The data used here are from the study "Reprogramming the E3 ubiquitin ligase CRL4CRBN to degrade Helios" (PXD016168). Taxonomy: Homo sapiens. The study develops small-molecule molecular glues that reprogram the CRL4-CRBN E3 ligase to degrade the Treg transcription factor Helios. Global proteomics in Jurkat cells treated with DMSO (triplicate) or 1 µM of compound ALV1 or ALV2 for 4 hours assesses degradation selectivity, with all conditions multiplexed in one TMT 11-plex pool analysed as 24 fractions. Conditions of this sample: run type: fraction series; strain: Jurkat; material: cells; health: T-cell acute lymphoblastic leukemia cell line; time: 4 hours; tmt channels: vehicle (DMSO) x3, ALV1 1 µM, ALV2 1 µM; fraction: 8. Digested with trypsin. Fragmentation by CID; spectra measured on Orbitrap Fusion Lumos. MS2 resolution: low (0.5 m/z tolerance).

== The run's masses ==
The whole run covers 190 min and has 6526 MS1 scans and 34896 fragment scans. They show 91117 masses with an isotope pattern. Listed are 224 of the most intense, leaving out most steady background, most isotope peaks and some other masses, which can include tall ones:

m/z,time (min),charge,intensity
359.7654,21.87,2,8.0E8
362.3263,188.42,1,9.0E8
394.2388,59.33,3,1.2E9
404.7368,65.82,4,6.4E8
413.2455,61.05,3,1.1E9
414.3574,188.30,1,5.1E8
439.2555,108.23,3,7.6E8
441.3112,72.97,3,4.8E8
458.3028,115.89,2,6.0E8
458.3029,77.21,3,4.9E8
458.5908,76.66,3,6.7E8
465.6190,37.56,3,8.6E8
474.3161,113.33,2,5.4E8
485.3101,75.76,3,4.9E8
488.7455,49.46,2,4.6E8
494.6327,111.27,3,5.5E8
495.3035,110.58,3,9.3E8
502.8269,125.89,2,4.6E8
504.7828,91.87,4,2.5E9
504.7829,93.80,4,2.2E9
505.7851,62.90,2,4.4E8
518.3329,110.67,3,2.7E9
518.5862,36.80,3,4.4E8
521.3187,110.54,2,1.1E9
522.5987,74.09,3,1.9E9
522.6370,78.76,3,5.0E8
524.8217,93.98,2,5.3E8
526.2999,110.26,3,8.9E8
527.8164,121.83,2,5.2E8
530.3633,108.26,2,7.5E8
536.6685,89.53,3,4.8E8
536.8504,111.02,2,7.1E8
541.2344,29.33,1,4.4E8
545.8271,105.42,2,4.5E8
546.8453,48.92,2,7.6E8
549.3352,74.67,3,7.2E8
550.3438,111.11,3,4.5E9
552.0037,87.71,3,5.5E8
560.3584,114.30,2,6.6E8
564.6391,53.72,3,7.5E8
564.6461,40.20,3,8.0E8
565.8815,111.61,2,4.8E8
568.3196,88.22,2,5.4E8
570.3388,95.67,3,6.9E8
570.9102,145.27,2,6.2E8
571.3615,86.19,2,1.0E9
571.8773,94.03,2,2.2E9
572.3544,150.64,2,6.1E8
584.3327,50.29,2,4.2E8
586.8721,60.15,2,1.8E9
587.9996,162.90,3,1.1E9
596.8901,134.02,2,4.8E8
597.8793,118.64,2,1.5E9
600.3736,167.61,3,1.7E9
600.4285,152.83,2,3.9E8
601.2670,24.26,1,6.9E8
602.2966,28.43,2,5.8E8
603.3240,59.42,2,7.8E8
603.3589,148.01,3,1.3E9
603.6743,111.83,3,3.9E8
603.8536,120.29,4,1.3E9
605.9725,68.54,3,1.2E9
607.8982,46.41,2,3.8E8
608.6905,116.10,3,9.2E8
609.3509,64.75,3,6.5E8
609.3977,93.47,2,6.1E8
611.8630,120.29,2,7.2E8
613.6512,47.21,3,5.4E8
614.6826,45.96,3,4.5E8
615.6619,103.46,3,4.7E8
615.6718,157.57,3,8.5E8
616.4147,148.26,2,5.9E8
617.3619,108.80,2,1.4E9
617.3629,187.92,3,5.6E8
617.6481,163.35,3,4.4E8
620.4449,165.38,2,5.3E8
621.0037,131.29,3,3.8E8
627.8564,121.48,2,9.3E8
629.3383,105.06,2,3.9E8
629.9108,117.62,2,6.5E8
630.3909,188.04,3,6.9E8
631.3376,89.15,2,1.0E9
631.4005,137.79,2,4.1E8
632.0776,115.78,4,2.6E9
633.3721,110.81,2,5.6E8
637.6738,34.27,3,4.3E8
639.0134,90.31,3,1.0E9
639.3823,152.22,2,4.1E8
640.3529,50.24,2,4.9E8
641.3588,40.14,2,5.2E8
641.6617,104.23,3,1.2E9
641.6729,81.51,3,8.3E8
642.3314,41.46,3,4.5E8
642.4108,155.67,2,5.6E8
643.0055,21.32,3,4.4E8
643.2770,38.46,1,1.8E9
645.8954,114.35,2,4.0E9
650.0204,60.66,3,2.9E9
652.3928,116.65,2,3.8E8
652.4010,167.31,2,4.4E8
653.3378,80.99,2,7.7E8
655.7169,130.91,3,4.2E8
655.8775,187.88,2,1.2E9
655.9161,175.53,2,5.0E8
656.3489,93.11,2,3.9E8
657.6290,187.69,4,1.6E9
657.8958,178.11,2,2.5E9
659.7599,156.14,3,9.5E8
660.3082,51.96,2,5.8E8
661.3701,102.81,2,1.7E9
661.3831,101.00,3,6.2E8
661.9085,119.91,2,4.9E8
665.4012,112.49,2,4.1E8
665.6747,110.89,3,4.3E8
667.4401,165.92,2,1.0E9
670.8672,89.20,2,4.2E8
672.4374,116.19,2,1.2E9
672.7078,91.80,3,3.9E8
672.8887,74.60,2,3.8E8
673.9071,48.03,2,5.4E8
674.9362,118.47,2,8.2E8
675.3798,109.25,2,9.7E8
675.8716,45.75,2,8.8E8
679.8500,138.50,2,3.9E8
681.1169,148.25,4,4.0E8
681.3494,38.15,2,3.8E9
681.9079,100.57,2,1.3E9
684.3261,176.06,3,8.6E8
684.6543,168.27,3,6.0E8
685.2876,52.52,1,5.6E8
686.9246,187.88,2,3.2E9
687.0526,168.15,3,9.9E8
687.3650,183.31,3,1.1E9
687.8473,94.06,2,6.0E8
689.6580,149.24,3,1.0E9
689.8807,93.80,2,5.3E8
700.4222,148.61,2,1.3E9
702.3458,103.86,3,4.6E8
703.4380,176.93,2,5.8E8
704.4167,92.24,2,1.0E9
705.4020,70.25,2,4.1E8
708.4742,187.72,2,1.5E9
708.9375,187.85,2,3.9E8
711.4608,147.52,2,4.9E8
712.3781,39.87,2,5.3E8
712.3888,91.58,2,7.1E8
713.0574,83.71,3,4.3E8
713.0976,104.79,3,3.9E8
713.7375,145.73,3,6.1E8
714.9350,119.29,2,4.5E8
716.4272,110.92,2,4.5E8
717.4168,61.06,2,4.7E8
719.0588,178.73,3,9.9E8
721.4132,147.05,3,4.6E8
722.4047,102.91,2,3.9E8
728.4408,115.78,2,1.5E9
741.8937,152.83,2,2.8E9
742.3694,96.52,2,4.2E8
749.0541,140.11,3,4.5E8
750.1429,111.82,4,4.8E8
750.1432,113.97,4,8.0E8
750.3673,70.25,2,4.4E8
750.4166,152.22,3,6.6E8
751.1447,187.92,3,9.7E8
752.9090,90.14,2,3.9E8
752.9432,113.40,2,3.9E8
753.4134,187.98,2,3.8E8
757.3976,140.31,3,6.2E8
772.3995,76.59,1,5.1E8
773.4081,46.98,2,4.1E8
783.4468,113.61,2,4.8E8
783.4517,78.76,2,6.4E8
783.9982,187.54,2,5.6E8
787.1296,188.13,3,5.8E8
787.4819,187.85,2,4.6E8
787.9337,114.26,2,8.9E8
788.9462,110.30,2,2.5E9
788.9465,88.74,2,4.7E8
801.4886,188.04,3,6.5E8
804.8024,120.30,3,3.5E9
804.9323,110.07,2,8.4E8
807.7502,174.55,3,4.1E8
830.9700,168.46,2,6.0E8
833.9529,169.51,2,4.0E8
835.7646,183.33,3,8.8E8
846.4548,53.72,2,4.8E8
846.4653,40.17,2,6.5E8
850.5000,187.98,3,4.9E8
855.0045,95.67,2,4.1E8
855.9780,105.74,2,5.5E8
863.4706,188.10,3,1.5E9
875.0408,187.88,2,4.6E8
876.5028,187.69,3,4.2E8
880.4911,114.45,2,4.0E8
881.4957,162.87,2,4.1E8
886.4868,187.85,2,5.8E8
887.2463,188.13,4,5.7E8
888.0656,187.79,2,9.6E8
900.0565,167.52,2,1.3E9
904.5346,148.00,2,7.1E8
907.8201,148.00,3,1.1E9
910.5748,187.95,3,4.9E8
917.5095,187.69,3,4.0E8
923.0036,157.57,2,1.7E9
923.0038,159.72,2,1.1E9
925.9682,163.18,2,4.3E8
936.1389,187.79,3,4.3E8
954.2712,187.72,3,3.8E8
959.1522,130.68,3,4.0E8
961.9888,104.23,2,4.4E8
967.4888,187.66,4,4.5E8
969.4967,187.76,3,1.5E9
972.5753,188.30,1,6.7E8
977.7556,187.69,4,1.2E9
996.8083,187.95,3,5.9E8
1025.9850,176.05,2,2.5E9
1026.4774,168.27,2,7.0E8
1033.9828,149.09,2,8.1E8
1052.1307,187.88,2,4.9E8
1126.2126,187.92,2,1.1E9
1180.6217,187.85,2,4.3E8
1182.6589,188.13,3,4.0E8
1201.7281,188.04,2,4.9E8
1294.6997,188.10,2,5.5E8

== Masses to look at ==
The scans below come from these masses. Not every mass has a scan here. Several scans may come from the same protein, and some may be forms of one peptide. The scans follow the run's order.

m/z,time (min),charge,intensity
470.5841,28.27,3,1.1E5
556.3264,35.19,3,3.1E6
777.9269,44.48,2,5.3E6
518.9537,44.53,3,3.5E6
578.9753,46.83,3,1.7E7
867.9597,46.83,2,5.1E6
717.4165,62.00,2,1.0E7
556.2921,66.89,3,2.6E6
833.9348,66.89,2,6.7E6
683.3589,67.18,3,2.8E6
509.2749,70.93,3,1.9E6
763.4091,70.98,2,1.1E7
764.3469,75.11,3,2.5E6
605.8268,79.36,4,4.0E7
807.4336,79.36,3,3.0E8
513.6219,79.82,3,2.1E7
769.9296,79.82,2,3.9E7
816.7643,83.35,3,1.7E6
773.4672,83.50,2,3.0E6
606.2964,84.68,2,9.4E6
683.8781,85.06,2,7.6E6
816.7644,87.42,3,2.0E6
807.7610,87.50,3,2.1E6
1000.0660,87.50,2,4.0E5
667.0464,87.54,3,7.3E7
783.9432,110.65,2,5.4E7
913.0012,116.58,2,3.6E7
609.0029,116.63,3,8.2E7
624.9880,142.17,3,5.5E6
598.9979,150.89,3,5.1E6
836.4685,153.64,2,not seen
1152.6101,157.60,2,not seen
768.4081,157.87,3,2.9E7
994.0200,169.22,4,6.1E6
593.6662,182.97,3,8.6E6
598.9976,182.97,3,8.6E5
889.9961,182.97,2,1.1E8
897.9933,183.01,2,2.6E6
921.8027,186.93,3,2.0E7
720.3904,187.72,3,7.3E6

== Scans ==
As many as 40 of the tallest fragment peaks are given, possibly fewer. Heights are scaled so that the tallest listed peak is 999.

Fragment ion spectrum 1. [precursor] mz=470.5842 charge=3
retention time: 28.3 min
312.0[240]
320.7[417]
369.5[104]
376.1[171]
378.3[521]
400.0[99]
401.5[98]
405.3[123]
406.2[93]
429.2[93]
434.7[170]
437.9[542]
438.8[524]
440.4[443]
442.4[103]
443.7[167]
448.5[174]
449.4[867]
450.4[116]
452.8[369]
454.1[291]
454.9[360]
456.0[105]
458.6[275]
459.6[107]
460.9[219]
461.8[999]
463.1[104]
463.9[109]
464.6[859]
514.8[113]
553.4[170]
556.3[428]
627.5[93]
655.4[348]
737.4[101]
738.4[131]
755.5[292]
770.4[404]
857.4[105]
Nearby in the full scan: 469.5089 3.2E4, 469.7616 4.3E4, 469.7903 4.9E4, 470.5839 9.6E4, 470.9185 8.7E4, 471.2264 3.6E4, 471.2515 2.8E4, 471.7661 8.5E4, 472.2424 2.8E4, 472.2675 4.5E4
Marked peaks:
* 440.4 = y3
* 553.4 = y4
* 320.7 = y5²⁺
* 755.5 = y6
* 378.3 = y6²⁺
* 556.3 = b2
* 655.4 = b3
* 770.4 = b4
* 857.4 = b5
* 429.2 = b5²⁺
* 737.4 = y6-H2O
* 738.4 = y6-NH3
* 464.6 = p-H2O³⁺
Candidates, best first:
* (tmt)-YYVN(deam)SLQHR - confident, 99%
Protein: tRNA (guanosine(18)-2'-O)-methyltransferase TARBP1 (TARBP1, Q13395)

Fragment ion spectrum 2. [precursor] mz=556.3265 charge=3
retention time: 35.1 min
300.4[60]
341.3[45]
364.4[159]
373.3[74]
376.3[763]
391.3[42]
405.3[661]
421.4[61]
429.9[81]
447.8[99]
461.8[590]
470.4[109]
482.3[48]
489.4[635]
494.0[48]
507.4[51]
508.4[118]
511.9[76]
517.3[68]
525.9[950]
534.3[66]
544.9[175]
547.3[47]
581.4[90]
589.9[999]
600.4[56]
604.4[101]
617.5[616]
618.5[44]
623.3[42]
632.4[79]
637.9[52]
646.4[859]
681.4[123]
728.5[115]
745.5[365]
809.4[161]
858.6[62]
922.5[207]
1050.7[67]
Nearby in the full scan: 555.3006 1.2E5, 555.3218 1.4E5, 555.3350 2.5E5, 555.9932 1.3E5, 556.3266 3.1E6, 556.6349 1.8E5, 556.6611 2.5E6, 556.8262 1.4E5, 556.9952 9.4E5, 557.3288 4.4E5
Marked peaks:
* 376.3 = y1
* 489.4 = y2
* 617.5 = y3
* 745.5 = y4
* 373.3 = y4²⁺
* 858.6 = y5
* 429.9 = y5²⁺
* 494.0 = y6²⁺
* 482.3 = b2
* 681.4 = b4
* 341.3 = b4²⁺
* 809.4 = b5
* 405.3 = b5²⁺
* 922.5 = b6
* 461.8 = b6²⁺
* 1050.7 = b7
* 525.9 = b7²⁺
* 589.9 = b8²⁺
* 646.4 = b9²⁺
* 600.4 = y3-NH3
* 728.5 = y4-NH3
* 618.5 = y3+i
Candidates, best first:
* (tmt)-HDAQQLQQLK(tmt) - confident, 99%
Protein: Retinitis pigmentosa 9 protein (RP9, Q8TA86)

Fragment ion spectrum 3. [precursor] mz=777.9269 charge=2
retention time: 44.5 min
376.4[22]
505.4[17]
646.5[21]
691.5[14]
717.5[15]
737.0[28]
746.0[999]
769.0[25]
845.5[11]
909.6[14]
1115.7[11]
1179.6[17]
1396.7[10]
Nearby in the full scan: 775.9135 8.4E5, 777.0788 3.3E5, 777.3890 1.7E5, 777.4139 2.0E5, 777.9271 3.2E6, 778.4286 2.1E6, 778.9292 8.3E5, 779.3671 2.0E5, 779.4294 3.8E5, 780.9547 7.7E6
Marked peaks:
* 376.4 = y1
* 505.4 = y2
* 691.5 = y4
* 909.6 = y6
* 646.5 = b4
* 717.5 = b5
* 1179.6 = b9
* 769.0 = p-H2O²⁺
Candidates, best first:
* (tmt)-SLSEAM(ox)SVEK(tmt) - probable, 90%
Protein: Parafibromin (CDC73, Q6P1J9)

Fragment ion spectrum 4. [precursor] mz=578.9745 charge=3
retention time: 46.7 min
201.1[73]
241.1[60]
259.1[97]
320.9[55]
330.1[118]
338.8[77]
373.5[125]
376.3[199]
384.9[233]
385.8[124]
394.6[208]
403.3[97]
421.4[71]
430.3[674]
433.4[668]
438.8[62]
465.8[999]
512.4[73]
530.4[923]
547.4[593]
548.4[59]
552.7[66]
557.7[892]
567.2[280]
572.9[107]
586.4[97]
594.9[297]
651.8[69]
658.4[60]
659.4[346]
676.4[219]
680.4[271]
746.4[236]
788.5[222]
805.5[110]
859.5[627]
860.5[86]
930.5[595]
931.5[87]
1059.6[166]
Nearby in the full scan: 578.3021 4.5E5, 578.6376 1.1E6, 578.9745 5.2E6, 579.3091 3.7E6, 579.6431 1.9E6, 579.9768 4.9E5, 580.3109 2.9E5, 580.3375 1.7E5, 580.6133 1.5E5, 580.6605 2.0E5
Marked peaks:
* 376.3 = y1
* 433.4 = y2
* 547.4 = y3
* 676.4 = y4
* 338.8 = y4²⁺
* 805.5 = y5
* 403.3 = y5²⁺
* 438.8 = y6²⁺
* 586.4 = b3
* 746.4 = b4
* 859.5 = b5
* 430.3 = b5²⁺
* 930.5 = b6
* 465.8 = b6²⁺
* 1059.6 = b7
* 530.4 = b7²⁺
* 594.9 = b8²⁺
* 651.8 = b9²⁺
* 658.4 = y4-H2O
* 659.4 = y4-NH3
* 788.5 = y5-NH3
* 421.4 = b5-H2O²⁺
* 680.4 = b10²⁺ or y10-H2O²⁺
* 572.9 = p-H2O³⁺
* 548.4 = y3+i
* 860.5 = b5+i
* 931.5 = b6+i
Candidates, best first:
* (tmt)-QVEC(cam)LAEENGK(tmt) - confident, 99%
Protein: Kinesin-like protein KIF15 (KIF15, Q9NS87)

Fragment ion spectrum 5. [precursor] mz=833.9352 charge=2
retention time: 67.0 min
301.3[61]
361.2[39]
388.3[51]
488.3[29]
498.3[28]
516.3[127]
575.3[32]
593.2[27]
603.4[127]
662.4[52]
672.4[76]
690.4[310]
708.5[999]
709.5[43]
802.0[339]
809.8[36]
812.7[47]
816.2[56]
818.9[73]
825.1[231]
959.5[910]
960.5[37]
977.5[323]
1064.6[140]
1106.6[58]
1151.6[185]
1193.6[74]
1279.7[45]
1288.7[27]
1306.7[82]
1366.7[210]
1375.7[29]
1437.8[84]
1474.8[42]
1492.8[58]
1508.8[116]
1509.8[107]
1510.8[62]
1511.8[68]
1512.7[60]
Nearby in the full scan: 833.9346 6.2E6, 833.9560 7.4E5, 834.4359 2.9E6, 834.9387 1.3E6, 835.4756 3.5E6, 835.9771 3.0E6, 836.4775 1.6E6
Marked peaks:
* 361.2 = y3
* 708.5 = y6
* 977.5 = y9
* 1064.6 = y10
* 1151.6 = y11
* 1279.7 = y12
* 1366.7 = y13
* 301.3 = b1
* 388.3 = b2
* 516.3 = b3
* 603.4 = b4
* 690.4 = b5
* 959.5 = b8
* 1106.6 = b9
* 1193.6 = b10
* 1306.7 = b11
* 1492.8 = b13
* 498.3 = b3-H2O
* 672.4 = b5-H2O
* 1288.7 = b11-H2O
* 1375.7 = b12-H2O
* 1474.8 = b13-H2O
* 488.3 = a3
* 575.3 = a4
* 662.4 = a5
* 825.1 = p-H2O²⁺
* 709.5 = y6+i
Candidates, best first:
* (tmt)-ASQSSPGDFSISVR - confident, 99%
Protein: GRB2-related adapter protein 2 (GRAP2, O75791)

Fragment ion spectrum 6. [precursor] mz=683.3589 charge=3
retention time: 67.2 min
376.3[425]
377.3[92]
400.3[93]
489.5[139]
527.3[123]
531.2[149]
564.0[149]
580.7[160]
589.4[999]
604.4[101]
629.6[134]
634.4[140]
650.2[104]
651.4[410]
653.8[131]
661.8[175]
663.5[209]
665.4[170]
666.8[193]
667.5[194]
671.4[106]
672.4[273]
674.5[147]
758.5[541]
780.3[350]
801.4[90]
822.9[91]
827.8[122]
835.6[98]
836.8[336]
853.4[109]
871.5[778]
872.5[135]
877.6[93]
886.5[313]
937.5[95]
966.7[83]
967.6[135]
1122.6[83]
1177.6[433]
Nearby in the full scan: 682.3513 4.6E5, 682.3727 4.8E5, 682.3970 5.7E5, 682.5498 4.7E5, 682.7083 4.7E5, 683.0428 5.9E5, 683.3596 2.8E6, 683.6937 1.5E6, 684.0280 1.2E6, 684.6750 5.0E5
Marked peaks:
* 651.4 = y5
* 853.4 = y7
* 967.6 = y8
* 1177.6 = y10
* 589.4 = y10²⁺
* 758.5 = b5
* 871.5 = b6
* 937.5 = b15²⁺
* 634.4 = y5-NH3
* 872.5 = b6+i
Candidates, best first:
* (tmt)-ADVNEIPLNSDPEIHR - probable, 90%
Protein: BCLAF1 and THRAP3 family member 3 (BCLAF3, A2AJT9)

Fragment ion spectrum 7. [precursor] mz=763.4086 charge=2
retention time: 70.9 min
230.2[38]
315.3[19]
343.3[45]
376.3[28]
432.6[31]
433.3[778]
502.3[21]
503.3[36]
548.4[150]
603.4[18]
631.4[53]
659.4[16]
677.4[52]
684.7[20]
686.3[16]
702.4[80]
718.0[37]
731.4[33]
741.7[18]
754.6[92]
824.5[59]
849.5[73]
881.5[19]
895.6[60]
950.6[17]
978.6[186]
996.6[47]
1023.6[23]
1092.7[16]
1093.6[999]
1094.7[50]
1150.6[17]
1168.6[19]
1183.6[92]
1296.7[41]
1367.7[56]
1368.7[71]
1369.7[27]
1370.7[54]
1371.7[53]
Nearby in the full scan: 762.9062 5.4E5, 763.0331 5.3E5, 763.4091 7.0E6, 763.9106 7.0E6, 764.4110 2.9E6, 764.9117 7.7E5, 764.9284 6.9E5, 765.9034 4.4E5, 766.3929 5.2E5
Marked peaks:
* 376.3 = y1
* 433.3 = y2
* 548.4 = y3
* 677.4 = y4
* 824.5 = y5
* 895.6 = y6
* 1023.6 = y7
* 1183.6 = y8
* 343.3 = b1
* 631.4 = b3
* 702.4 = b4
* 849.5 = b5
* 978.6 = b6
* 1093.6 = b7
* 1150.6 = b8
* 659.4 = y4-H2O
* 315.3 = a1
* 603.4 = a3
* 754.6 = p-H2O²⁺
* 1094.7 = b7+i
Candidates, best first:
* (tmt)-LC(cam)QAFEN(deam)GK(tmt) - confident, 99%
Protein: Rho GTPase-activating protein 45 (ARHGAP45, Q92619)

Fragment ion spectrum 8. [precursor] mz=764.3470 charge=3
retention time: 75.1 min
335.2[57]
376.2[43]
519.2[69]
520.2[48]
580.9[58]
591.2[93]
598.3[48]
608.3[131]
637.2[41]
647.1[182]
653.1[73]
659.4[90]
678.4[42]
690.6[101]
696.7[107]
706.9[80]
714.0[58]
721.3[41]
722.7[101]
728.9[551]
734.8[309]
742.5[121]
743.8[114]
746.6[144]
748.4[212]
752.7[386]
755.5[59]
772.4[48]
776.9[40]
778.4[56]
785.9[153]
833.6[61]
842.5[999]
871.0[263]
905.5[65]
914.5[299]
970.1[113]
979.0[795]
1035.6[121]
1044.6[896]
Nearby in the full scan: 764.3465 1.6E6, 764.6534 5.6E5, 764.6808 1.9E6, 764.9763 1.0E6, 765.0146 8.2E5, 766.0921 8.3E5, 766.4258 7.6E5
Marked peaks:
* 335.2 = y3
* 608.3 = y6
* 721.3 = y7
* 778.4 = y8
* 659.4 = b5
* 772.4 = b6
* 598.3 = b10²⁺
* 678.4 = b11²⁺
* 706.9 = b12²⁺
* 785.9 = b14²⁺
* 842.5 = b15²⁺
* 871.0 = b16²⁺
* 914.5 = b17²⁺
* 979.0 = b18²⁺
* 1044.6 = b19²⁺
* 591.2 = y6-NH3
* 748.4 = b13-H2O²⁺
* 776.9 = b14-H2O²⁺
* 833.6 = b15-H2O²⁺
* 905.5 = b17-H2O²⁺
* 970.1 = b18-H2O²⁺
* 1035.6 = b19-H2O²⁺
Candidates, best first:
* (tmt)-GGSLDINDGHC(cam)GTGLGSEMNA - confident, 99%
Protein: GRB2-related adapter protein 2 (GRAP2, O75791)

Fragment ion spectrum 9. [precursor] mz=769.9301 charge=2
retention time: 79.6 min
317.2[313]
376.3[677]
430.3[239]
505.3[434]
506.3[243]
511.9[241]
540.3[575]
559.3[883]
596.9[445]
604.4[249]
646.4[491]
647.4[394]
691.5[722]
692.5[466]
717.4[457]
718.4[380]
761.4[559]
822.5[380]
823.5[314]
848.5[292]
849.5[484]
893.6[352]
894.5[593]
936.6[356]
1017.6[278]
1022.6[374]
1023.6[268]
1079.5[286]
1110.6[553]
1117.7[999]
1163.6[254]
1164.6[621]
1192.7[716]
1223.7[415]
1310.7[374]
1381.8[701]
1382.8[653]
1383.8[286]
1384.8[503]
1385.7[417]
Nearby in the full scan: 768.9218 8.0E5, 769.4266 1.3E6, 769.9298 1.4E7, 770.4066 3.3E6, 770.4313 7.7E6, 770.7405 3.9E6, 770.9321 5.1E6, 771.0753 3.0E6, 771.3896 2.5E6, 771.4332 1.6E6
Relative to scan 3, the neutral mass is about 15.99 Da lighter. Shared peaks include that scan's b4, b5, y1, y2 and y4. Shifted by that mass: scan 3's b9 to 1163.6, y6 to 893.6.
Marked peaks:
* 376.3 = y1
* 505.3 = y2
* 604.4 = y3
* 691.5 = y4
* 822.5 = y5
* 893.6 = y6
* 1022.6 = y7
* 511.9 = y7²⁺
* 317.2 = b1
* 430.3 = b2
* 646.4 = b4
* 717.4 = b5
* 848.5 = b6
* 1163.6 = b9
* 1017.6 = b8-NH3
* 1023.6 = y7+i
Candidates, best first:
* (tmt)-SLSEAMSVEK(tmt) - confident, 99%
Protein: Parafibromin (CDC73, Q6P1J9)

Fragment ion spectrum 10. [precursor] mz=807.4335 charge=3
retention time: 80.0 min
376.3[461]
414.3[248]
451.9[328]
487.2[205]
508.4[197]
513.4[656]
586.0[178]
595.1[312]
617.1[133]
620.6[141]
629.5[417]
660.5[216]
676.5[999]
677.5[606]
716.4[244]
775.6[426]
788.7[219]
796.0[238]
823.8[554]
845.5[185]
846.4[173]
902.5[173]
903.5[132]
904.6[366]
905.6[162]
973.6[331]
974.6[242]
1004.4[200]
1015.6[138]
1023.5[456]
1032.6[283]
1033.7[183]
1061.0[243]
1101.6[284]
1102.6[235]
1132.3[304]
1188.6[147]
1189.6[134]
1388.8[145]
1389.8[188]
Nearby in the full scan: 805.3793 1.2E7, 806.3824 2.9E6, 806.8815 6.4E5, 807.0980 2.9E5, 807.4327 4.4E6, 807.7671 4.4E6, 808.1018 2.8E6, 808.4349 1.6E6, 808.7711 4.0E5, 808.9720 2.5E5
Marked peaks:
* 376.3 = y1
* 513.4 = y2
* 676.5 = y3
* 775.6 = y4
* 904.6 = y5
* 1032.6 = y6
* 617.1 = y8²⁺
* 660.5 = y9²⁺
* 788.7 = y12²⁺
* 1004.4 = y17²⁺
* 1061.0 = y18²⁺
* 414.3 = b2
* 716.4 = b6
* 845.5 = b7
* 902.5 = b8
* 451.9 = b8²⁺
* 973.6 = b9
* 487.2 = b9²⁺
* 1101.6 = b10
* 1188.6 = b11
* 595.1 = b11²⁺
* 1388.8 = b13
* 823.8 = b15²⁺
* 1015.6 = y6-NH3
* 586.0 = b11-H2O²⁺
* 629.5 = b5 or b12-H2O²⁺
* 905.6 = y5+i
* 974.6 = b9+i
* 1033.7 = y6+i
* 1102.6 = b10+i
* 1189.6 = b11+i
Candidates, best first:
* (tmt)-AIGSASEGAQSSLQEVYHK(tmt) - confident, 99%
Protein: Proteasome subunit alpha type-5 (PSMA5, P28066)

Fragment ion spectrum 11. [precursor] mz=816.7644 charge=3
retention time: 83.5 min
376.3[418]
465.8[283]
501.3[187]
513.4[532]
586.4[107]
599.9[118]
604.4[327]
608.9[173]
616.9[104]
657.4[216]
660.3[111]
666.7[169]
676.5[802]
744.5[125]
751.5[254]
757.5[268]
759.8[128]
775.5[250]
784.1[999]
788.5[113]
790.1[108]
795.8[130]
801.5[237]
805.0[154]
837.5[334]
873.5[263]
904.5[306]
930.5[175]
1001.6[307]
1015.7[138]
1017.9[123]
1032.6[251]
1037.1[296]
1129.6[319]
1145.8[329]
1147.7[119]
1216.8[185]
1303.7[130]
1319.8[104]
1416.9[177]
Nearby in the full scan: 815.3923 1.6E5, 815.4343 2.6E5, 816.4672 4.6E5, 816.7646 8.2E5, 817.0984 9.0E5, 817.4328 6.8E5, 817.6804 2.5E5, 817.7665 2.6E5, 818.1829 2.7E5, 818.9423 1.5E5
Against scan 10, the neutral mass is about 27.99 Da heavier. Shared peaks include that scan's y1, y2, y3, y4, y5, y6, y8²⁺ and y12²⁺. Moved by the same mass, divided by the ion's charge: that scan's b6 to 744.5, b7 to 873.5, b8 to 930.5, b8²⁺ to 465.8, b9 to 1001.6.
Marked peaks:
* 376.3 = y1
* 513.4 = y2
* 676.5 = y3
* 775.5 = y4
* 904.5 = y5
* 1032.6 = y6
* 1145.8 = y7
* 616.9 = y8²⁺
* 1319.8 = y9
* 759.8 = y11²⁺
* 788.5 = y12²⁺
* 1017.9 = y17²⁺
* 586.4 = b4
* 657.4 = b5
* 744.5 = b6
* 873.5 = b7
* 930.5 = b8
* 465.8 = b8²⁺
* 1001.6 = b9
* 501.3 = b9²⁺
* 1129.6 = b10
* 1216.8 = b11
* 608.9 = b11²⁺
* 1303.7 = b12
* 1416.9 = b13
* 837.5 = b15²⁺
* 1037.1 = b18²⁺
* 757.5 = y4-H2O
* 1015.7 = y6-NH3
* 599.9 = b11-H2O²⁺
* 660.3 = y9²⁺ or y16³⁺
Candidates, best first:
* (tmt)-AIGS(fo)ASEGAQSSLQEVYHK(tmt) - probable, 85%
Protein: Proteasome subunit alpha type-5 (PSMA5, P28066)

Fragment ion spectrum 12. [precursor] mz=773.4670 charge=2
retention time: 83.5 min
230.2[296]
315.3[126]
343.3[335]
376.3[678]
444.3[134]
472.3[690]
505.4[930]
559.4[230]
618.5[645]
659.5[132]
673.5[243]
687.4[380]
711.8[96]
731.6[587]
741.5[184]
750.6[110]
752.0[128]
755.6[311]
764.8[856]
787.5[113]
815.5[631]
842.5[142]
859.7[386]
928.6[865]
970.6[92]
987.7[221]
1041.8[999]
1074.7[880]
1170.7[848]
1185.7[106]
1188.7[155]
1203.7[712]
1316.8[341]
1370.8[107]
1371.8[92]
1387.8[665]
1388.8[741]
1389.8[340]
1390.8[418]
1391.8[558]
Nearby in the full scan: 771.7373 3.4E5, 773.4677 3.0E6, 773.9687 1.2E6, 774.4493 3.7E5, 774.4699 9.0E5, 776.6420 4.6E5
Marked peaks:
* 376.3 = y1
* 505.4 = y2
* 618.5 = y3
* 731.6 = y4
* 859.7 = y5
* 987.7 = y6
* 1074.7 = y7
* 1203.7 = y8
* 343.3 = b1
* 472.3 = b2
* 559.4 = b3
* 687.4 = b4
* 815.5 = b5
* 928.6 = b6
* 1041.8 = b7
* 1170.7 = b8
* 842.5 = y5-NH3
* 970.6 = y6-NH3
* 1185.7 = y8-H2O
* 315.3 = a1
* 444.3 = a2
* 659.5 = a4
* 787.5 = a5
* 764.8 = p-H2O²⁺
Candidates, best first:
* (tmt)-LESQQLIEK(tmt) - confident, 99%
Protein: Kinesin-like protein KIF15 (KIF15, Q9NS87)

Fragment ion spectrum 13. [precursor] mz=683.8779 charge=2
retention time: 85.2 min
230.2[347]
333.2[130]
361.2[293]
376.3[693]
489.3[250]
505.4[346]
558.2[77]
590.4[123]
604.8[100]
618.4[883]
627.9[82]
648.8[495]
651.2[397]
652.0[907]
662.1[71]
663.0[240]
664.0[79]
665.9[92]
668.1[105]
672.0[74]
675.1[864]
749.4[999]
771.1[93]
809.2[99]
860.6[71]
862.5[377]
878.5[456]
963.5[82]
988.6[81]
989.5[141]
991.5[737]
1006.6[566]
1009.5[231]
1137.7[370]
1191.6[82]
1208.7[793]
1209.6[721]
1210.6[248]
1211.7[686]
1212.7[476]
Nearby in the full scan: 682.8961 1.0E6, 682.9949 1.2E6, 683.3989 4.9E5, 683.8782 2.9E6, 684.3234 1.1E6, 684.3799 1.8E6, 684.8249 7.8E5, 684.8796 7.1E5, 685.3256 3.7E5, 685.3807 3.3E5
Marked peaks:
* 376.3 = y1
* 505.4 = y2
* 749.4 = y4
* 878.5 = y5
* 1006.6 = y6
* 361.2 = b1
* 489.3 = b2
* 862.5 = b5
* 991.5 = b6
* 860.6 = y5-H2O
* 988.6 = y6-H2O
* 989.5 = y6-NH3
* 333.2 = a1
* 590.4 = a3
* 963.5 = a6
* 618.4 = b3 or y3
* 675.1 = p-H2O²⁺
Candidates, best first:
* (tmt)-MQEMLEK(tmt) - confident, 99%
Protein: Septin-1 (SEPTIN1, Q8WYJ6)

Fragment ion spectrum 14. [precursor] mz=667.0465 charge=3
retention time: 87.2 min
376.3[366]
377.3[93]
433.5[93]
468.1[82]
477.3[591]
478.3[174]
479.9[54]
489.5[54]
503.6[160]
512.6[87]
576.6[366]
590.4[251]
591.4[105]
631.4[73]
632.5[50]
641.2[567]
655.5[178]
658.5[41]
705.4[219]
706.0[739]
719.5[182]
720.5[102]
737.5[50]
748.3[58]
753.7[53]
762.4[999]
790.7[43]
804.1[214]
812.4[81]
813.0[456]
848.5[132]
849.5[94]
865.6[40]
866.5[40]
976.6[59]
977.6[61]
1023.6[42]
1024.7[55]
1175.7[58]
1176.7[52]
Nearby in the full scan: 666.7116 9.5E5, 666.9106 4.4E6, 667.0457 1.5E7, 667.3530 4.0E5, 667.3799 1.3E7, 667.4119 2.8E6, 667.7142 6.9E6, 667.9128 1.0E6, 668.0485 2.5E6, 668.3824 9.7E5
Marked peaks:
* 376.3 = y1
* 477.3 = y2
* 590.4 = y3
* 719.5 = y4
* 848.5 = y5
* 976.6 = y6
* 737.5 = b5
* 865.6 = b6
* 433.5 = b6²⁺
* 1023.6 = b8
* 512.6 = b8²⁺
* 576.6 = b9²⁺
* 641.2 = b10²⁺
* 705.4 = b11²⁺
* 812.4 = b13²⁺
* 468.1 = b7-H2O²⁺
* 503.6 = b8-H2O²⁺
* 377.3 = y1+i
* 478.3 = y2+i
* 591.4 = y3+i
* 720.5 = y4+i
Candidates, best first:
* (tmt)-HSGLLQSAQEELTK(tmt) - confident, 99%
Protein: Kinesin-like protein KIF15 (KIF15, Q9NS87)

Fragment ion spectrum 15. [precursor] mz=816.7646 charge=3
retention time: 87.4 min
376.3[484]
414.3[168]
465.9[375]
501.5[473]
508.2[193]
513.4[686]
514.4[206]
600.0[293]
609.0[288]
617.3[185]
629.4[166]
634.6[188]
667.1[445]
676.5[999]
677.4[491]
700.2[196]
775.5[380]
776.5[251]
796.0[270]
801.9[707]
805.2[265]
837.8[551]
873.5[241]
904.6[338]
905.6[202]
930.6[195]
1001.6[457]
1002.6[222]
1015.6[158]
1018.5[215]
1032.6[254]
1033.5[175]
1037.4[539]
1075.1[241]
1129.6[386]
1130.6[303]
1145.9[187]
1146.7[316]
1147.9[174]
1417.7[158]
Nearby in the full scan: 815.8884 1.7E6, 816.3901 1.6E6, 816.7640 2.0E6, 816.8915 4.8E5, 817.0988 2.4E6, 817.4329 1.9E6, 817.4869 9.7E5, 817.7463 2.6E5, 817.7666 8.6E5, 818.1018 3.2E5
Same precursor as scan 11, but 4 min later. A modification may sit on another residue here, which would move the fragments between the two sites. Shared peaks include that scan's b15²⁺, b18²⁺, y1, y2, y3, y4, y5 and y6.
Marked peaks:
* 376.3 = y1
* 513.4 = y2
* 676.5 = y3
* 775.5 = y4
* 904.6 = y5
* 1032.6 = y6
* 414.3 = b2
* 629.4 = b5
* 873.5 = b7
* 930.6 = b8
* 465.9 = b8²⁺
* 1001.6 = b9
* 501.5 = b9²⁺
* 1129.6 = b10
* 609.0 = b11²⁺
* 837.8 = b15²⁺
* 1037.4 = b18²⁺
* 1015.6 = y6-NH3
* 600.0 = b11-H2O²⁺
* 700.2 = b13-H2O²⁺
* 514.4 = y2+i
* 677.4 = y3+i
* 905.6 = y5+i
* 1002.6 = b9+i
* 1033.5 = y6+i
* 1130.6 = b10+i
Candidates, best first:
* (tmt)-AIGSAS(fo)EGAQSSLQEVYHK(tmt) - likely, 70%
* (tmt)-AIGS(fo)ASEGAQSSLQEVYHK(tmt) - unlikely, 15%
Protein: Proteasome subunit alpha type-5 (PSMA5, P28066)

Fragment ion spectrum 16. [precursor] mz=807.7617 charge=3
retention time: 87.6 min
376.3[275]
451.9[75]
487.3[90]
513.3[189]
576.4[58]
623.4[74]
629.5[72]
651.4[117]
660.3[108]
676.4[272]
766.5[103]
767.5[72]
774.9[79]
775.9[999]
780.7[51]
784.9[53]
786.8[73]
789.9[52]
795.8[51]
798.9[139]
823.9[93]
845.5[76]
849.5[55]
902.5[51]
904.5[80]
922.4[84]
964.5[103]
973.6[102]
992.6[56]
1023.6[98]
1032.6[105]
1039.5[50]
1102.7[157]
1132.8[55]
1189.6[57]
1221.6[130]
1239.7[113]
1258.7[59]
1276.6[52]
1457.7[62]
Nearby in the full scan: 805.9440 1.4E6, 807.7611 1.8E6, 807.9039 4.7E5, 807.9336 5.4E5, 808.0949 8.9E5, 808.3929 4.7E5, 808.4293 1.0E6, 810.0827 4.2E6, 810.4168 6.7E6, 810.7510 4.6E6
Against scan 10, the neutral mass is about 0.98 Da heavier. Shared peaks include that scan's b9²⁺, b15²⁺, y1, y2, y3, y5, y6 and y9²⁺.
Marked peaks:
* 376.3 = y1
* 513.3 = y2
* 676.4 = y3
* 904.5 = y5
* 1032.6 = y6
* 660.3 = y9²⁺
* 629.5 = b5
* 845.5 = b7
* 902.5 = b8
* 451.9 = b8²⁺
* 973.6 = b9
* 487.3 = b9²⁺
* 1102.7 = b10
* 1189.6 = b11
* 1276.6 = b12
* 823.9 = b15²⁺
* 1023.6 = b18²⁺
* 1258.7 = b12-H2O
* 651.4 = y9-H2O²⁺ or y16³⁺
Candidates, best first:
* (tmt)-AIGSASEGAQ(deam)SSLQEVYHK(tmt) - confident, 99%
Protein: Proteasome subunit alpha type-5 (PSMA5, P28066)

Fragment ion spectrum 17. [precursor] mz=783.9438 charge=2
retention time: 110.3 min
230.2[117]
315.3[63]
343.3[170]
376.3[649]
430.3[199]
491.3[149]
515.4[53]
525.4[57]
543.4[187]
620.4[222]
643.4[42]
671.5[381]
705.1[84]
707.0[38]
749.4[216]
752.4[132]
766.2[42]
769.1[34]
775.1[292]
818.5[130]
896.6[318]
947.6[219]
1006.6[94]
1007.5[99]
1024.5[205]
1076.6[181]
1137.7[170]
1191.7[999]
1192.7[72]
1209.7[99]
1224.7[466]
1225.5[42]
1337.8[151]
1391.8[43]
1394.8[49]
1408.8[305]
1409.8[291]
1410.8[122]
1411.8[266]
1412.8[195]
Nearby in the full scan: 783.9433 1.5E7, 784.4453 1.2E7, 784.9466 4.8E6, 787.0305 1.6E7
Marked peaks:
* 376.3 = y1
* 491.3 = y2
* 620.4 = y3
* 749.4 = y4
* 896.6 = y5
* 1024.5 = y6
* 1137.7 = y7
* 1224.7 = y8
* 343.3 = b1
* 430.3 = b2
* 543.4 = b3
* 671.5 = b4
* 818.5 = b5
* 947.6 = b6
* 1076.6 = b7
* 1191.7 = b8
* 1006.6 = y6-H2O
* 1007.5 = y6-NH3
* 525.4 = b3-H2O
* 315.3 = a1
* 515.4 = a3
* 643.4 = a4
* 775.1 = p-H2O²⁺
* 1192.7 = b8+i
* 1225.5 = y8+i
Candidates, best first:
* (tmt)-LSLQFEEDK(tmt) - confident, 99%
Protein: Kinesin-like protein KIF15 (KIF15, Q9NS87)

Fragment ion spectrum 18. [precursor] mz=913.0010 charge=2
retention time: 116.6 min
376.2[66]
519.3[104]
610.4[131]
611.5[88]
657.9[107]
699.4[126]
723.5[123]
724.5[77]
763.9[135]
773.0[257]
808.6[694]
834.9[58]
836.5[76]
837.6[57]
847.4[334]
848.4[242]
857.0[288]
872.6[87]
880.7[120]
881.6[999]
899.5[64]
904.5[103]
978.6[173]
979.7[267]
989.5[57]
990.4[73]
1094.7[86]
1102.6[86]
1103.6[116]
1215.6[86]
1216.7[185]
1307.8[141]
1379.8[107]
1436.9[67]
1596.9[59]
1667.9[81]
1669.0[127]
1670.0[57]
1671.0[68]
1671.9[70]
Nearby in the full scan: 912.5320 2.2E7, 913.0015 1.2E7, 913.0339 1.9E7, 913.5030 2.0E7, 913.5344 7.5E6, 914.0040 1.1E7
Marked peaks:
* 376.2 = y1
* 610.4 = y3
* 723.5 = y4
* 836.5 = y5
* 978.6 = y7
* 519.3 = b2
* 847.4 = b6
* 989.5 = b8
* 1102.6 = b9
* 1215.6 = b10
Candidates, best first:
* (tmt)-C(cam)EGGVDAALLYAK(tmt) - confident, 99%
Protein: Rho GTPase-activating protein 45 (ARHGAP45, Q92619)

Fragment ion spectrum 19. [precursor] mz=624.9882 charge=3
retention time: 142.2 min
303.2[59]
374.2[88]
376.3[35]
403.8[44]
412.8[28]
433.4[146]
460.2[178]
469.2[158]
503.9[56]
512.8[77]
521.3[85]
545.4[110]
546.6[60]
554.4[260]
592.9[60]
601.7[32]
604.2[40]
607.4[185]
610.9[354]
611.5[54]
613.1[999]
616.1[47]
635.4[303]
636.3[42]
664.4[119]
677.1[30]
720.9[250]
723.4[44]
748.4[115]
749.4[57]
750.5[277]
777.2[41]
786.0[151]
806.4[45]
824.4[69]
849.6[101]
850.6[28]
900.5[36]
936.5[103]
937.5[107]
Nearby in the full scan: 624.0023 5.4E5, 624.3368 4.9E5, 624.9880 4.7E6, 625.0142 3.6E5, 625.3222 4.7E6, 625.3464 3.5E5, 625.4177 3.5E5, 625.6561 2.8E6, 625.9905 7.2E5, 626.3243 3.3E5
Marked peaks:
* 303.2 = y2
* 374.2 = y3
* 521.3 = y4
* 635.4 = y5
* 748.4 = y6
* 849.6 = y7
* 936.5 = y8
* 723.4 = b4
* 824.4 = b5
* 937.5 = b6
* 512.8 = b7²⁺
* 677.1 = b10²⁺
* 750.5 = b11²⁺
* 786.0 = b12²⁺
* 806.4 = b5-H2O
* 503.9 = b7-H2O²⁺
* 554.4 = b8-H2O²⁺
* 610.9 = b9-H2O²⁺
* 469.2 = y8²⁺ or b6²⁺
* 636.3 = y5+i
* 749.4 = y6+i
* 850.6 = y7+i
Candidates, best first:
* (tmt)-C(cam)FGETLSTLNFAQR - confident, 99%
Protein: Kinesin-like protein KIF15 (KIF15, Q9NS87)

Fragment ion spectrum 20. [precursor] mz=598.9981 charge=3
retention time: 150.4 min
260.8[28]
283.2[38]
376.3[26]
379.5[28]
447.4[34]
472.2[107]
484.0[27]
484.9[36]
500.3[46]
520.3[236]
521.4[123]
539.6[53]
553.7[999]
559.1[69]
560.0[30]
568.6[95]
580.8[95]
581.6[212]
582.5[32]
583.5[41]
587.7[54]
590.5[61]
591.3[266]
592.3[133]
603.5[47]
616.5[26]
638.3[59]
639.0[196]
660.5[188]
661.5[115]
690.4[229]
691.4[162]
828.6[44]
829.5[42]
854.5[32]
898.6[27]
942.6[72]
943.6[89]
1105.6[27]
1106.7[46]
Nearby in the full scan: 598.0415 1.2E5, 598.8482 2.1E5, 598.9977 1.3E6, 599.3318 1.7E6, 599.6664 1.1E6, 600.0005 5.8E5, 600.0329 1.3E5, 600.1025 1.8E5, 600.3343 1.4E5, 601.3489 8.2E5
Marked peaks:
* 520.3 = y4
* 260.8 = y4²⁺
* 591.3 = y5
* 690.4 = y6
* 568.6 = y10²⁺
* 660.5 = b4
* 828.6 = b6
* 942.6 = b7
* 472.2 = b7²⁺
* 1105.6 = b8
* 553.7 = b8²⁺
* 638.3 = b10²⁺
* 592.3 = y5+i
Candidates, best first:
* (tmt)-LGLFPANYVAPM(ox)TR - probable, 90%
Protein: GRB2-related adapter protein 2 (GRAP2, O75791)

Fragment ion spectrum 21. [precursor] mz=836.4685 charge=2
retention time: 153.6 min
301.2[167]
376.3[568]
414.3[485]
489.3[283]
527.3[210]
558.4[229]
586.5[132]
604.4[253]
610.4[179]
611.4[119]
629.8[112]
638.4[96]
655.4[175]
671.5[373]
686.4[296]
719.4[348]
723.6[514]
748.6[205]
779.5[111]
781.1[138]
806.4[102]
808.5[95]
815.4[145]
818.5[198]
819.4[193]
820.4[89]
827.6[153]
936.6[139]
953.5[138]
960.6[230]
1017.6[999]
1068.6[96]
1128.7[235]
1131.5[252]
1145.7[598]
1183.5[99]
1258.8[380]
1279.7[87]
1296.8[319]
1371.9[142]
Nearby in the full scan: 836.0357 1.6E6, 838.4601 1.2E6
Marked peaks:
* 376.3 = y1
* 489.3 = y2
* 604.4 = y3
* 719.4 = y4
* 960.6 = y6
* 1017.6 = y7
* 1145.7 = y8
* 1258.8 = y9
* 629.8 = y9²⁺
* 1371.9 = y10
* 686.4 = y10²⁺
* 779.5 = y11²⁺
* 301.2 = b2
* 414.3 = b3
* 527.3 = b4
* 655.4 = b5
* 953.5 = b8
* 1068.6 = b9
* 1183.5 = b10
* 1296.8 = b11
* 586.5 = y3-H2O
* 1128.7 = y8-NH3
* 638.4 = b5-NH3
* 936.6 = b8-NH3
* 1279.7 = b11-NH3
* 827.6 = p-H2O²⁺
Candidates, best first:
* NWLLQGQLDDIK(tmt) - confident, 99%
Protein: Kinesin-like protein KIF15 (KIF15, Q9NS87)

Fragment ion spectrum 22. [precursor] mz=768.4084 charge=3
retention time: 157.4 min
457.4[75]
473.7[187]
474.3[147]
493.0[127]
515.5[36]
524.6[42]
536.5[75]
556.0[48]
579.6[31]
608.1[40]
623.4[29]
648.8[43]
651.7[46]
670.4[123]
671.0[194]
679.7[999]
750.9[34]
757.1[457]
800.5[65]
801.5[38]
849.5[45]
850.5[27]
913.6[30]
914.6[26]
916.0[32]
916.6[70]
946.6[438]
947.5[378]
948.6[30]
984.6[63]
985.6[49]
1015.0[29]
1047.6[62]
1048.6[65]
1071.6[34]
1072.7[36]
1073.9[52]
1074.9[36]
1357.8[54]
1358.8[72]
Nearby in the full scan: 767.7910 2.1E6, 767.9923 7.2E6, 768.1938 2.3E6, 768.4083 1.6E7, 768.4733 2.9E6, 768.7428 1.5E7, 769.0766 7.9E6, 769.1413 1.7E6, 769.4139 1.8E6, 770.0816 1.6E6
Marked peaks:
* 623.4 = y5
* 849.5 = y7
* 946.6 = y8
* 473.7 = y8²⁺
* 1047.6 = y9
* 524.6 = y9²⁺
* 800.5 = b5
* 913.6 = b6
* 984.6 = b7
* 493.0 = b7²⁺
* 1071.6 = b8
* 1357.8 = b11
* 679.7 = b11²⁺
* 556.0 = b9-H2O²⁺
* 670.4 = b11-H2O²⁺
* 801.5 = b5+i
* 850.5 = y7+i
* 985.6 = b7+i
Candidates, best first:
* (tmt)-EQLAELASGQTPPESFLTR - confident, 99%
Protein: Kinesin-like protein KIF15 (KIF15, Q9NS87)

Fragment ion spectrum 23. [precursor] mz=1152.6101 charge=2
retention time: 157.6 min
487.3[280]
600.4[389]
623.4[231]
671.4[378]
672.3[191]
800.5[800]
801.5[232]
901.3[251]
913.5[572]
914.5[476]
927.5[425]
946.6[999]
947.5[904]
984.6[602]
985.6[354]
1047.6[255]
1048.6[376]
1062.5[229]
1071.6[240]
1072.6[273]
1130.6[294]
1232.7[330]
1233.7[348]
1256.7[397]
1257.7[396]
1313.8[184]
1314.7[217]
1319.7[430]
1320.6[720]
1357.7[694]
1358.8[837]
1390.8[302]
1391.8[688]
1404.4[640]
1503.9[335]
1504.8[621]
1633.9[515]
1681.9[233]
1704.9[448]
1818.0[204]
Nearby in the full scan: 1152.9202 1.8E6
Marked peaks:
* 623.4 = y5
* 946.6 = y8
* 1047.6 = y9
* 1232.7 = y11
* 1319.7 = y12
* 1390.8 = y13
* 1503.9 = y14
* 487.3 = b2
* 600.4 = b3
* 671.4 = b4
* 800.5 = b5
* 913.5 = b6
* 984.6 = b7
* 1071.6 = b8
* 1256.7 = b10
* 1357.7 = b11
* 672.3 = b4+i
* 801.5 = b5+i
* 985.6 = b7+i
* 1257.7 = b10+i
Candidates, best first:
* (tmt)-EQLAELASGQTPPESFLTR as its M+1 isotope - likely, 70%
* (tmt)-EQLAELASGQ(deam)TPPESFLTR - unlikely, 30%
Protein: Kinesin-like protein KIF15 (KIF15, Q9NS87)

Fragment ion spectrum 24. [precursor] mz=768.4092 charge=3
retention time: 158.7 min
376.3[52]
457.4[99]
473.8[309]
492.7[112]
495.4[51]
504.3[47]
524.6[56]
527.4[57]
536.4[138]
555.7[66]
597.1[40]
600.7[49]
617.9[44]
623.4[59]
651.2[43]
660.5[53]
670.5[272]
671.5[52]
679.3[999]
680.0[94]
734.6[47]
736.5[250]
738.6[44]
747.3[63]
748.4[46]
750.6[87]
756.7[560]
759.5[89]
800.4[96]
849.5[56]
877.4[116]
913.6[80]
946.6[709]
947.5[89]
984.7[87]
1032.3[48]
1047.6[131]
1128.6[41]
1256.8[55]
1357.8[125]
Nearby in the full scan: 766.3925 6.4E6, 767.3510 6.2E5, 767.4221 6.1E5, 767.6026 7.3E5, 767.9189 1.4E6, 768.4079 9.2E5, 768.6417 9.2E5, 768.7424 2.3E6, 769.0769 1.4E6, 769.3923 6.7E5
The same precursor as scan 22. The peaks in common include scan 22's b11, b11²⁺, y5, y7, y8, y8²⁺, y9 and y9²⁺.
Marked peaks:
* 536.4 = y4
* 623.4 = y5
* 849.5 = y7
* 946.6 = y8
* 473.8 = y8²⁺
* 1047.6 = y9
* 524.6 = y9²⁺
* 660.5 = y12²⁺
* 800.4 = b5
* 913.6 = b6
* 457.4 = b6²⁺
* 984.7 = b7
* 492.7 = b7²⁺
* 1128.6 = b9
* 1256.8 = b10
* 1357.8 = b11
* 679.3 = b11²⁺
* 734.6 = y6-H2O
* 670.5 = b11-H2O²⁺
* 947.5 = y8+i
Candidates, best first:
* (tmt)-EQLAELASGQTPPESFLTR - confident, 99%
Protein: Kinesin-like protein KIF15 (KIF15, Q9NS87)

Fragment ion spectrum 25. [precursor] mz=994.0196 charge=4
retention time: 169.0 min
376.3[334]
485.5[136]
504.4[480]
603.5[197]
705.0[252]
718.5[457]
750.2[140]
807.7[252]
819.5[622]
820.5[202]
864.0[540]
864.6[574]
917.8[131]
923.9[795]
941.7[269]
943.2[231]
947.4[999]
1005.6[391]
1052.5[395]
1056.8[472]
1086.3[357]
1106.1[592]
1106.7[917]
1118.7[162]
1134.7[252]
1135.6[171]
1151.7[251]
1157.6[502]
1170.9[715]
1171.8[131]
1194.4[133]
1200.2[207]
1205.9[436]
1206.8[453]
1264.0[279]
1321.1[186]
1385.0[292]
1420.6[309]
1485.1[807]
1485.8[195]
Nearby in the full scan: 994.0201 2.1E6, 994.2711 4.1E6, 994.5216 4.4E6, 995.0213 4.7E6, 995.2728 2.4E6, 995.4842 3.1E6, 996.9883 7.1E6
Marked peaks:
* 376.3 = y1
* 504.4 = y2
* 603.5 = y3
* 718.5 = y4
* 819.5 = y5
* 1005.6 = y6
* 1134.7 = y7
* 485.5 = b5²⁺
* 750.2 = b9²⁺
* 807.7 = b10²⁺
* 864.0 = b11²⁺
* 943.2 = b13²⁺
* 1056.8 = b15²⁺
* 1106.1 = b16²⁺
* 1170.9 = b17²⁺
* 1264.0 = b19²⁺
* 1321.1 = b20²⁺
* 1385.0 = b21²⁺
* 1420.6 = b22²⁺
* 1485.1 = b23²⁺
* 941.7 = a5
* 1205.9 = y8 or b18²⁺
* 820.5 = y5+i
* 1135.6 = y7+i
Candidates, best first:
* (tmt)-LK(tmt)PGDWSQQDIGTNLVEADNQAEWTDVQK(tmt) - confident, 99%
Protein: tRNA (guanosine(18)-2'-O)-methyltransferase TARBP1 (TARBP1, Q13395)

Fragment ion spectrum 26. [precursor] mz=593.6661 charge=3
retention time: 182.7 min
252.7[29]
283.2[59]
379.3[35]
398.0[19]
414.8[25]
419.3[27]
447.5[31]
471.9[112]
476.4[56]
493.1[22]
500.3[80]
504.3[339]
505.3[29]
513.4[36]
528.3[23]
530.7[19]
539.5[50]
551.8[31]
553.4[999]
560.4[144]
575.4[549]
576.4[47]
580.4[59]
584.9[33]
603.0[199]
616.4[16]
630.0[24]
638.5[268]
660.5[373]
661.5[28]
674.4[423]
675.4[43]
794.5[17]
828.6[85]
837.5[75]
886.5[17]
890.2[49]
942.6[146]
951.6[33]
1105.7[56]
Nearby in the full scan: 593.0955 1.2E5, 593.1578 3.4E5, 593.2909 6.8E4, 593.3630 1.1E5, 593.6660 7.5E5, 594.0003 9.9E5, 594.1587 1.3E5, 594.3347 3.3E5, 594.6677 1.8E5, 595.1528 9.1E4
Relative to scan 20, the neutral mass is about 16.00 Da lighter. The peaks in common include scan 20's b4, b6, b7, b7²⁺, b8, b8²⁺ and b10²⁺. Moved by the same mass, divided by the ion's charge: scan 20's y4 to 504.3, y4²⁺ to 252.7, y5 to 575.4, y6 to 674.4, y10²⁺ to 560.4.
Marked peaks:
* 504.3 = y4
* 252.7 = y4²⁺
* 575.4 = y5
* 674.4 = y6
* 837.5 = y7
* 419.3 = y7²⁺
* 951.6 = y8
* 476.4 = y8²⁺
* 560.4 = y10²⁺
* 513.4 = b3
* 660.5 = b4
* 828.6 = b6
* 942.6 = b7
* 471.9 = b7²⁺
* 1105.7 = b8
* 553.4 = b8²⁺
* 603.0 = b9²⁺
* 638.5 = b10²⁺
* 505.3 = y4+i
* 576.4 = y5+i
* 661.5 = b4+i
* 675.4 = y6+i
Candidates, best first:
* (tmt)-LGLFPANYVAPMTR - confident, 99%
Protein: GRB2-related adapter protein 2 (GRAP2, O75791)

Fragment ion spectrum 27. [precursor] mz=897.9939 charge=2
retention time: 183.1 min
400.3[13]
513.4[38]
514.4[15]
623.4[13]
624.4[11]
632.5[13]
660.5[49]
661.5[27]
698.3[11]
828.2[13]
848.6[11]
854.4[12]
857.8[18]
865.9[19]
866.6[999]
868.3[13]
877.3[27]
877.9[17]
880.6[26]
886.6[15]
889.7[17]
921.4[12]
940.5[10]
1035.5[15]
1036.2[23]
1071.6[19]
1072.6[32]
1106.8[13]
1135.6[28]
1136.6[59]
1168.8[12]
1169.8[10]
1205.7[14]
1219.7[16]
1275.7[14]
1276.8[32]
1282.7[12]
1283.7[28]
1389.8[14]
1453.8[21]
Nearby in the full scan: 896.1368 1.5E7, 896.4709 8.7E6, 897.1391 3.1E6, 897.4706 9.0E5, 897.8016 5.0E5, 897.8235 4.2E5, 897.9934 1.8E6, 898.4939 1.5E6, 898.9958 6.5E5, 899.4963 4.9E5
Marked peaks:
* 1135.6 = y10
* 513.4 = b3
* 660.5 = b4
* 514.4 = b3+i
* 661.5 = b4+i
Candidates, best first:
* (tmt)-LGLFPANYVAPM(ox)TR - probable, 85%
* (tmt)-AVIFTC(cam)GGSRWRR - unlikely, 10%
Protein: GRB2-related adapter protein 2 (GRAP2, O75791)

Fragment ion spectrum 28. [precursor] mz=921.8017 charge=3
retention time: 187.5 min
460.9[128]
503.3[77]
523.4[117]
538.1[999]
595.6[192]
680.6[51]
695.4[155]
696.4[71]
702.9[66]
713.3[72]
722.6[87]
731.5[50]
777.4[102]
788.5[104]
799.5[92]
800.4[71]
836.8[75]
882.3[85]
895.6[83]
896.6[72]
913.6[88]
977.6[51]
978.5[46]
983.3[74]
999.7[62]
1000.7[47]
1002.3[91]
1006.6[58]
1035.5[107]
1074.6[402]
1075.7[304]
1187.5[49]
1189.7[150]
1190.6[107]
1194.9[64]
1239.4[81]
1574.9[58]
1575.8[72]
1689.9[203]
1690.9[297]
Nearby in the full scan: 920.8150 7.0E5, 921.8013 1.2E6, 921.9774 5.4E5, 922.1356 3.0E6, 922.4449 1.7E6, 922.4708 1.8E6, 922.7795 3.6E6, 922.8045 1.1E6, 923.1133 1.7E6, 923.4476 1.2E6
Marked peaks:
* 523.4 = y2
* 695.4 = y4
* 460.9 = y7²⁺
* 977.6 = y8
* 1074.6 = y9
* 538.1 = y9²⁺
* 1189.7 = y10
* 595.6 = y10²⁺
* 680.6 = y12²⁺
* 882.3 = y16²⁺
* 503.3 = b2
* 713.3 = b4
* 702.9 = b11²⁺
* 731.5 = b12²⁺
* 1574.9 = b13
* 1689.9 = b14
* 999.7 = b18²⁺
* 1194.9 = b22²⁺
* 895.6 = b6-H2O
* 722.6 = b12-H2O²⁺
* 913.6 = b6 or b16-H2O²⁺
* 696.4 = y4+i
* 1075.7 = y9+i
* 1190.6 = y10+i
Candidates, best first:
* (tmt)-SWPLSISDSDSGLDPGPGAGDFK(tmt) - confident, 99%
Protein: Rho GTPase-activating protein 45 (ARHGAP45, Q92619)

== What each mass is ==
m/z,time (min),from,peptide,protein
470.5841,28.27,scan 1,(tmt)-YYVN(deam)SLQHR,TARBP1
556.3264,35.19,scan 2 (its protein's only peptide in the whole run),(tmt)-HDAQQLQQLK(tmt),RP9 (rests on one peptide)
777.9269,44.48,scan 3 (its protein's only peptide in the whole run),(tmt)-SLSEAM(ox)SVEK(tmt),CDC73 (rests on one peptide)
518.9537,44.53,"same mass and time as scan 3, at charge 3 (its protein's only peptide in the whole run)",(tmt)-SLSEAM(ox)SVEK(tmt),CDC73 (rests on one peptide)
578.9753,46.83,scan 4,(tmt)-QVEC(cam)LAEENGK(tmt),KIF15
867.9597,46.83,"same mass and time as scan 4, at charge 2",(tmt)-QVEC(cam)LAEENGK(tmt),KIF15
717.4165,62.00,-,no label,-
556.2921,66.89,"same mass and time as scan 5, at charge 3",(tmt)-ASQSSPGDFSISVR,GRAP2
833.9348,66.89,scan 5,(tmt)-ASQSSPGDFSISVR,GRAP2
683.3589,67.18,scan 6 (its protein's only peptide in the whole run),(tmt)-ADVNEIPLNSDPEIHR,BCLAF3 (rests on one peptide)
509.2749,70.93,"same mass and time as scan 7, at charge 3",(tmt)-LC(cam)QAFEN(deam)GK(tmt),ARHGAP45
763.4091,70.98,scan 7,(tmt)-LC(cam)QAFEN(deam)GK(tmt),ARHGAP45
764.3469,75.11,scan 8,(tmt)-GGSLDINDGHC(cam)GTGLGSEMNA,GRAP2
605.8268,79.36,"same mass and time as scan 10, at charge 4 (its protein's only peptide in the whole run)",(tmt)-AIGSASEGAQSSLQEVYHK(tmt),PSMA5 (rests on one peptide)
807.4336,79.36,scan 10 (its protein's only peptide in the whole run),(tmt)-AIGSASEGAQSSLQEVYHK(tmt),PSMA5 (rests on one peptide)
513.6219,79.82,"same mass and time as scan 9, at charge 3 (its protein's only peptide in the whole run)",(tmt)-SLSEAMSVEK(tmt),CDC73 (rests on one peptide)
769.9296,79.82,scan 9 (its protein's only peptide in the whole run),(tmt)-SLSEAMSVEK(tmt),CDC73 (rests on one peptide)
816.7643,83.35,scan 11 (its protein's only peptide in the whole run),(tmt)-AIGS(fo)ASEGAQSSLQEVYHK(tmt),PSMA5 (rests on one peptide)
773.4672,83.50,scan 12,(tmt)-LESQQLIEK(tmt),KIF15
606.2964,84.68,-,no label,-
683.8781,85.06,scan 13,(tmt)-MQEMLEK(tmt),SEPTIN1
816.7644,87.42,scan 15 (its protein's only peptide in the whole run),(tmt)-AIGSAS(fo)EGAQSSLQEVYHK(tmt) (site uncertain),PSMA5 (rests on one peptide)
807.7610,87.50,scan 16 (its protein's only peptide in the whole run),(tmt)-AIGSASEGAQ(deam)SSLQEVYHK(tmt),PSMA5 (rests on one peptide)
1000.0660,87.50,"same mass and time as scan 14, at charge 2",(tmt)-HSGLLQSAQEELTK(tmt),KIF15
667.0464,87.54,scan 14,(tmt)-HSGLLQSAQEELTK(tmt),KIF15
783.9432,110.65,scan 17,(tmt)-LSLQFEEDK(tmt),KIF15
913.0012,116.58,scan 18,(tmt)-C(cam)EGGVDAALLYAK(tmt),ARHGAP45
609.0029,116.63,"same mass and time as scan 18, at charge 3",(tmt)-C(cam)EGGVDAALLYAK(tmt),ARHGAP45
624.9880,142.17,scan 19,(tmt)-C(cam)FGETLSTLNFAQR,KIF15
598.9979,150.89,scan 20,(tmt)-LGLFPANYVAPM(ox)TR,GRAP2
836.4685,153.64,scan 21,NWLLQGQLDDIK(tmt),KIF15
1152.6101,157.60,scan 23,(tmt)-EQLAELASGQTPPESFLTR as its M+1 isotope (uncertain),KIF15
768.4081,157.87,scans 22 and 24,(tmt)-EQLAELASGQTPPESFLTR,KIF15
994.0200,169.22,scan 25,(tmt)-LK(tmt)PGDWSQQDIGTNLVEADNQAEWTDVQK(tmt),TARBP1
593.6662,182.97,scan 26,(tmt)-LGLFPANYVAPMTR,GRAP2
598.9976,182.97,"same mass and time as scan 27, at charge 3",(tmt)-LGLFPANYVAPM(ox)TR,GRAP2
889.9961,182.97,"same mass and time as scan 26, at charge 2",(tmt)-LGLFPANYVAPMTR,GRAP2
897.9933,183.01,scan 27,(tmt)-LGLFPANYVAPM(ox)TR,GRAP2
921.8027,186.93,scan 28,(tmt)-SWPLSISDSDSGLDPGPGAGDFK(tmt),ARHGAP45
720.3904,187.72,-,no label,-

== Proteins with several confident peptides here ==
- Scans 1 and 25: 2 peptides of tRNA (guanosine(18)-2'-O)-methyltransferase TARBP1 (TARBP1, Q13395). These scans cover residues 1159-1167 and 1404-1432 of its 1621 residues.
- Scans 4, 12, 14, 17, 19, 21, 22, 23 and 24: 7 peptides of Kinesin-like protein KIF15 (KIF15, Q9NS87). These scans cover residues 346-359, 389-407, 916-924, 1082-1095, 1206-1226 and 1332-1342 of its 1388 residues.
- Scans 5, 8, 20, 26 and 27: 3 peptides of GRB2-related adapter protein 2 (GRAP2, O75791). These scans cover residues 84-97, 234-254 and 317-330 of its 330 residues.
- Scans 7, 18 and 28: 3 peptides of Rho GTPase-activating protein 45 (ARHGAP45, Q92619). These scans cover residues 278-290, 619-641 and 808-816 of its 1136 residues.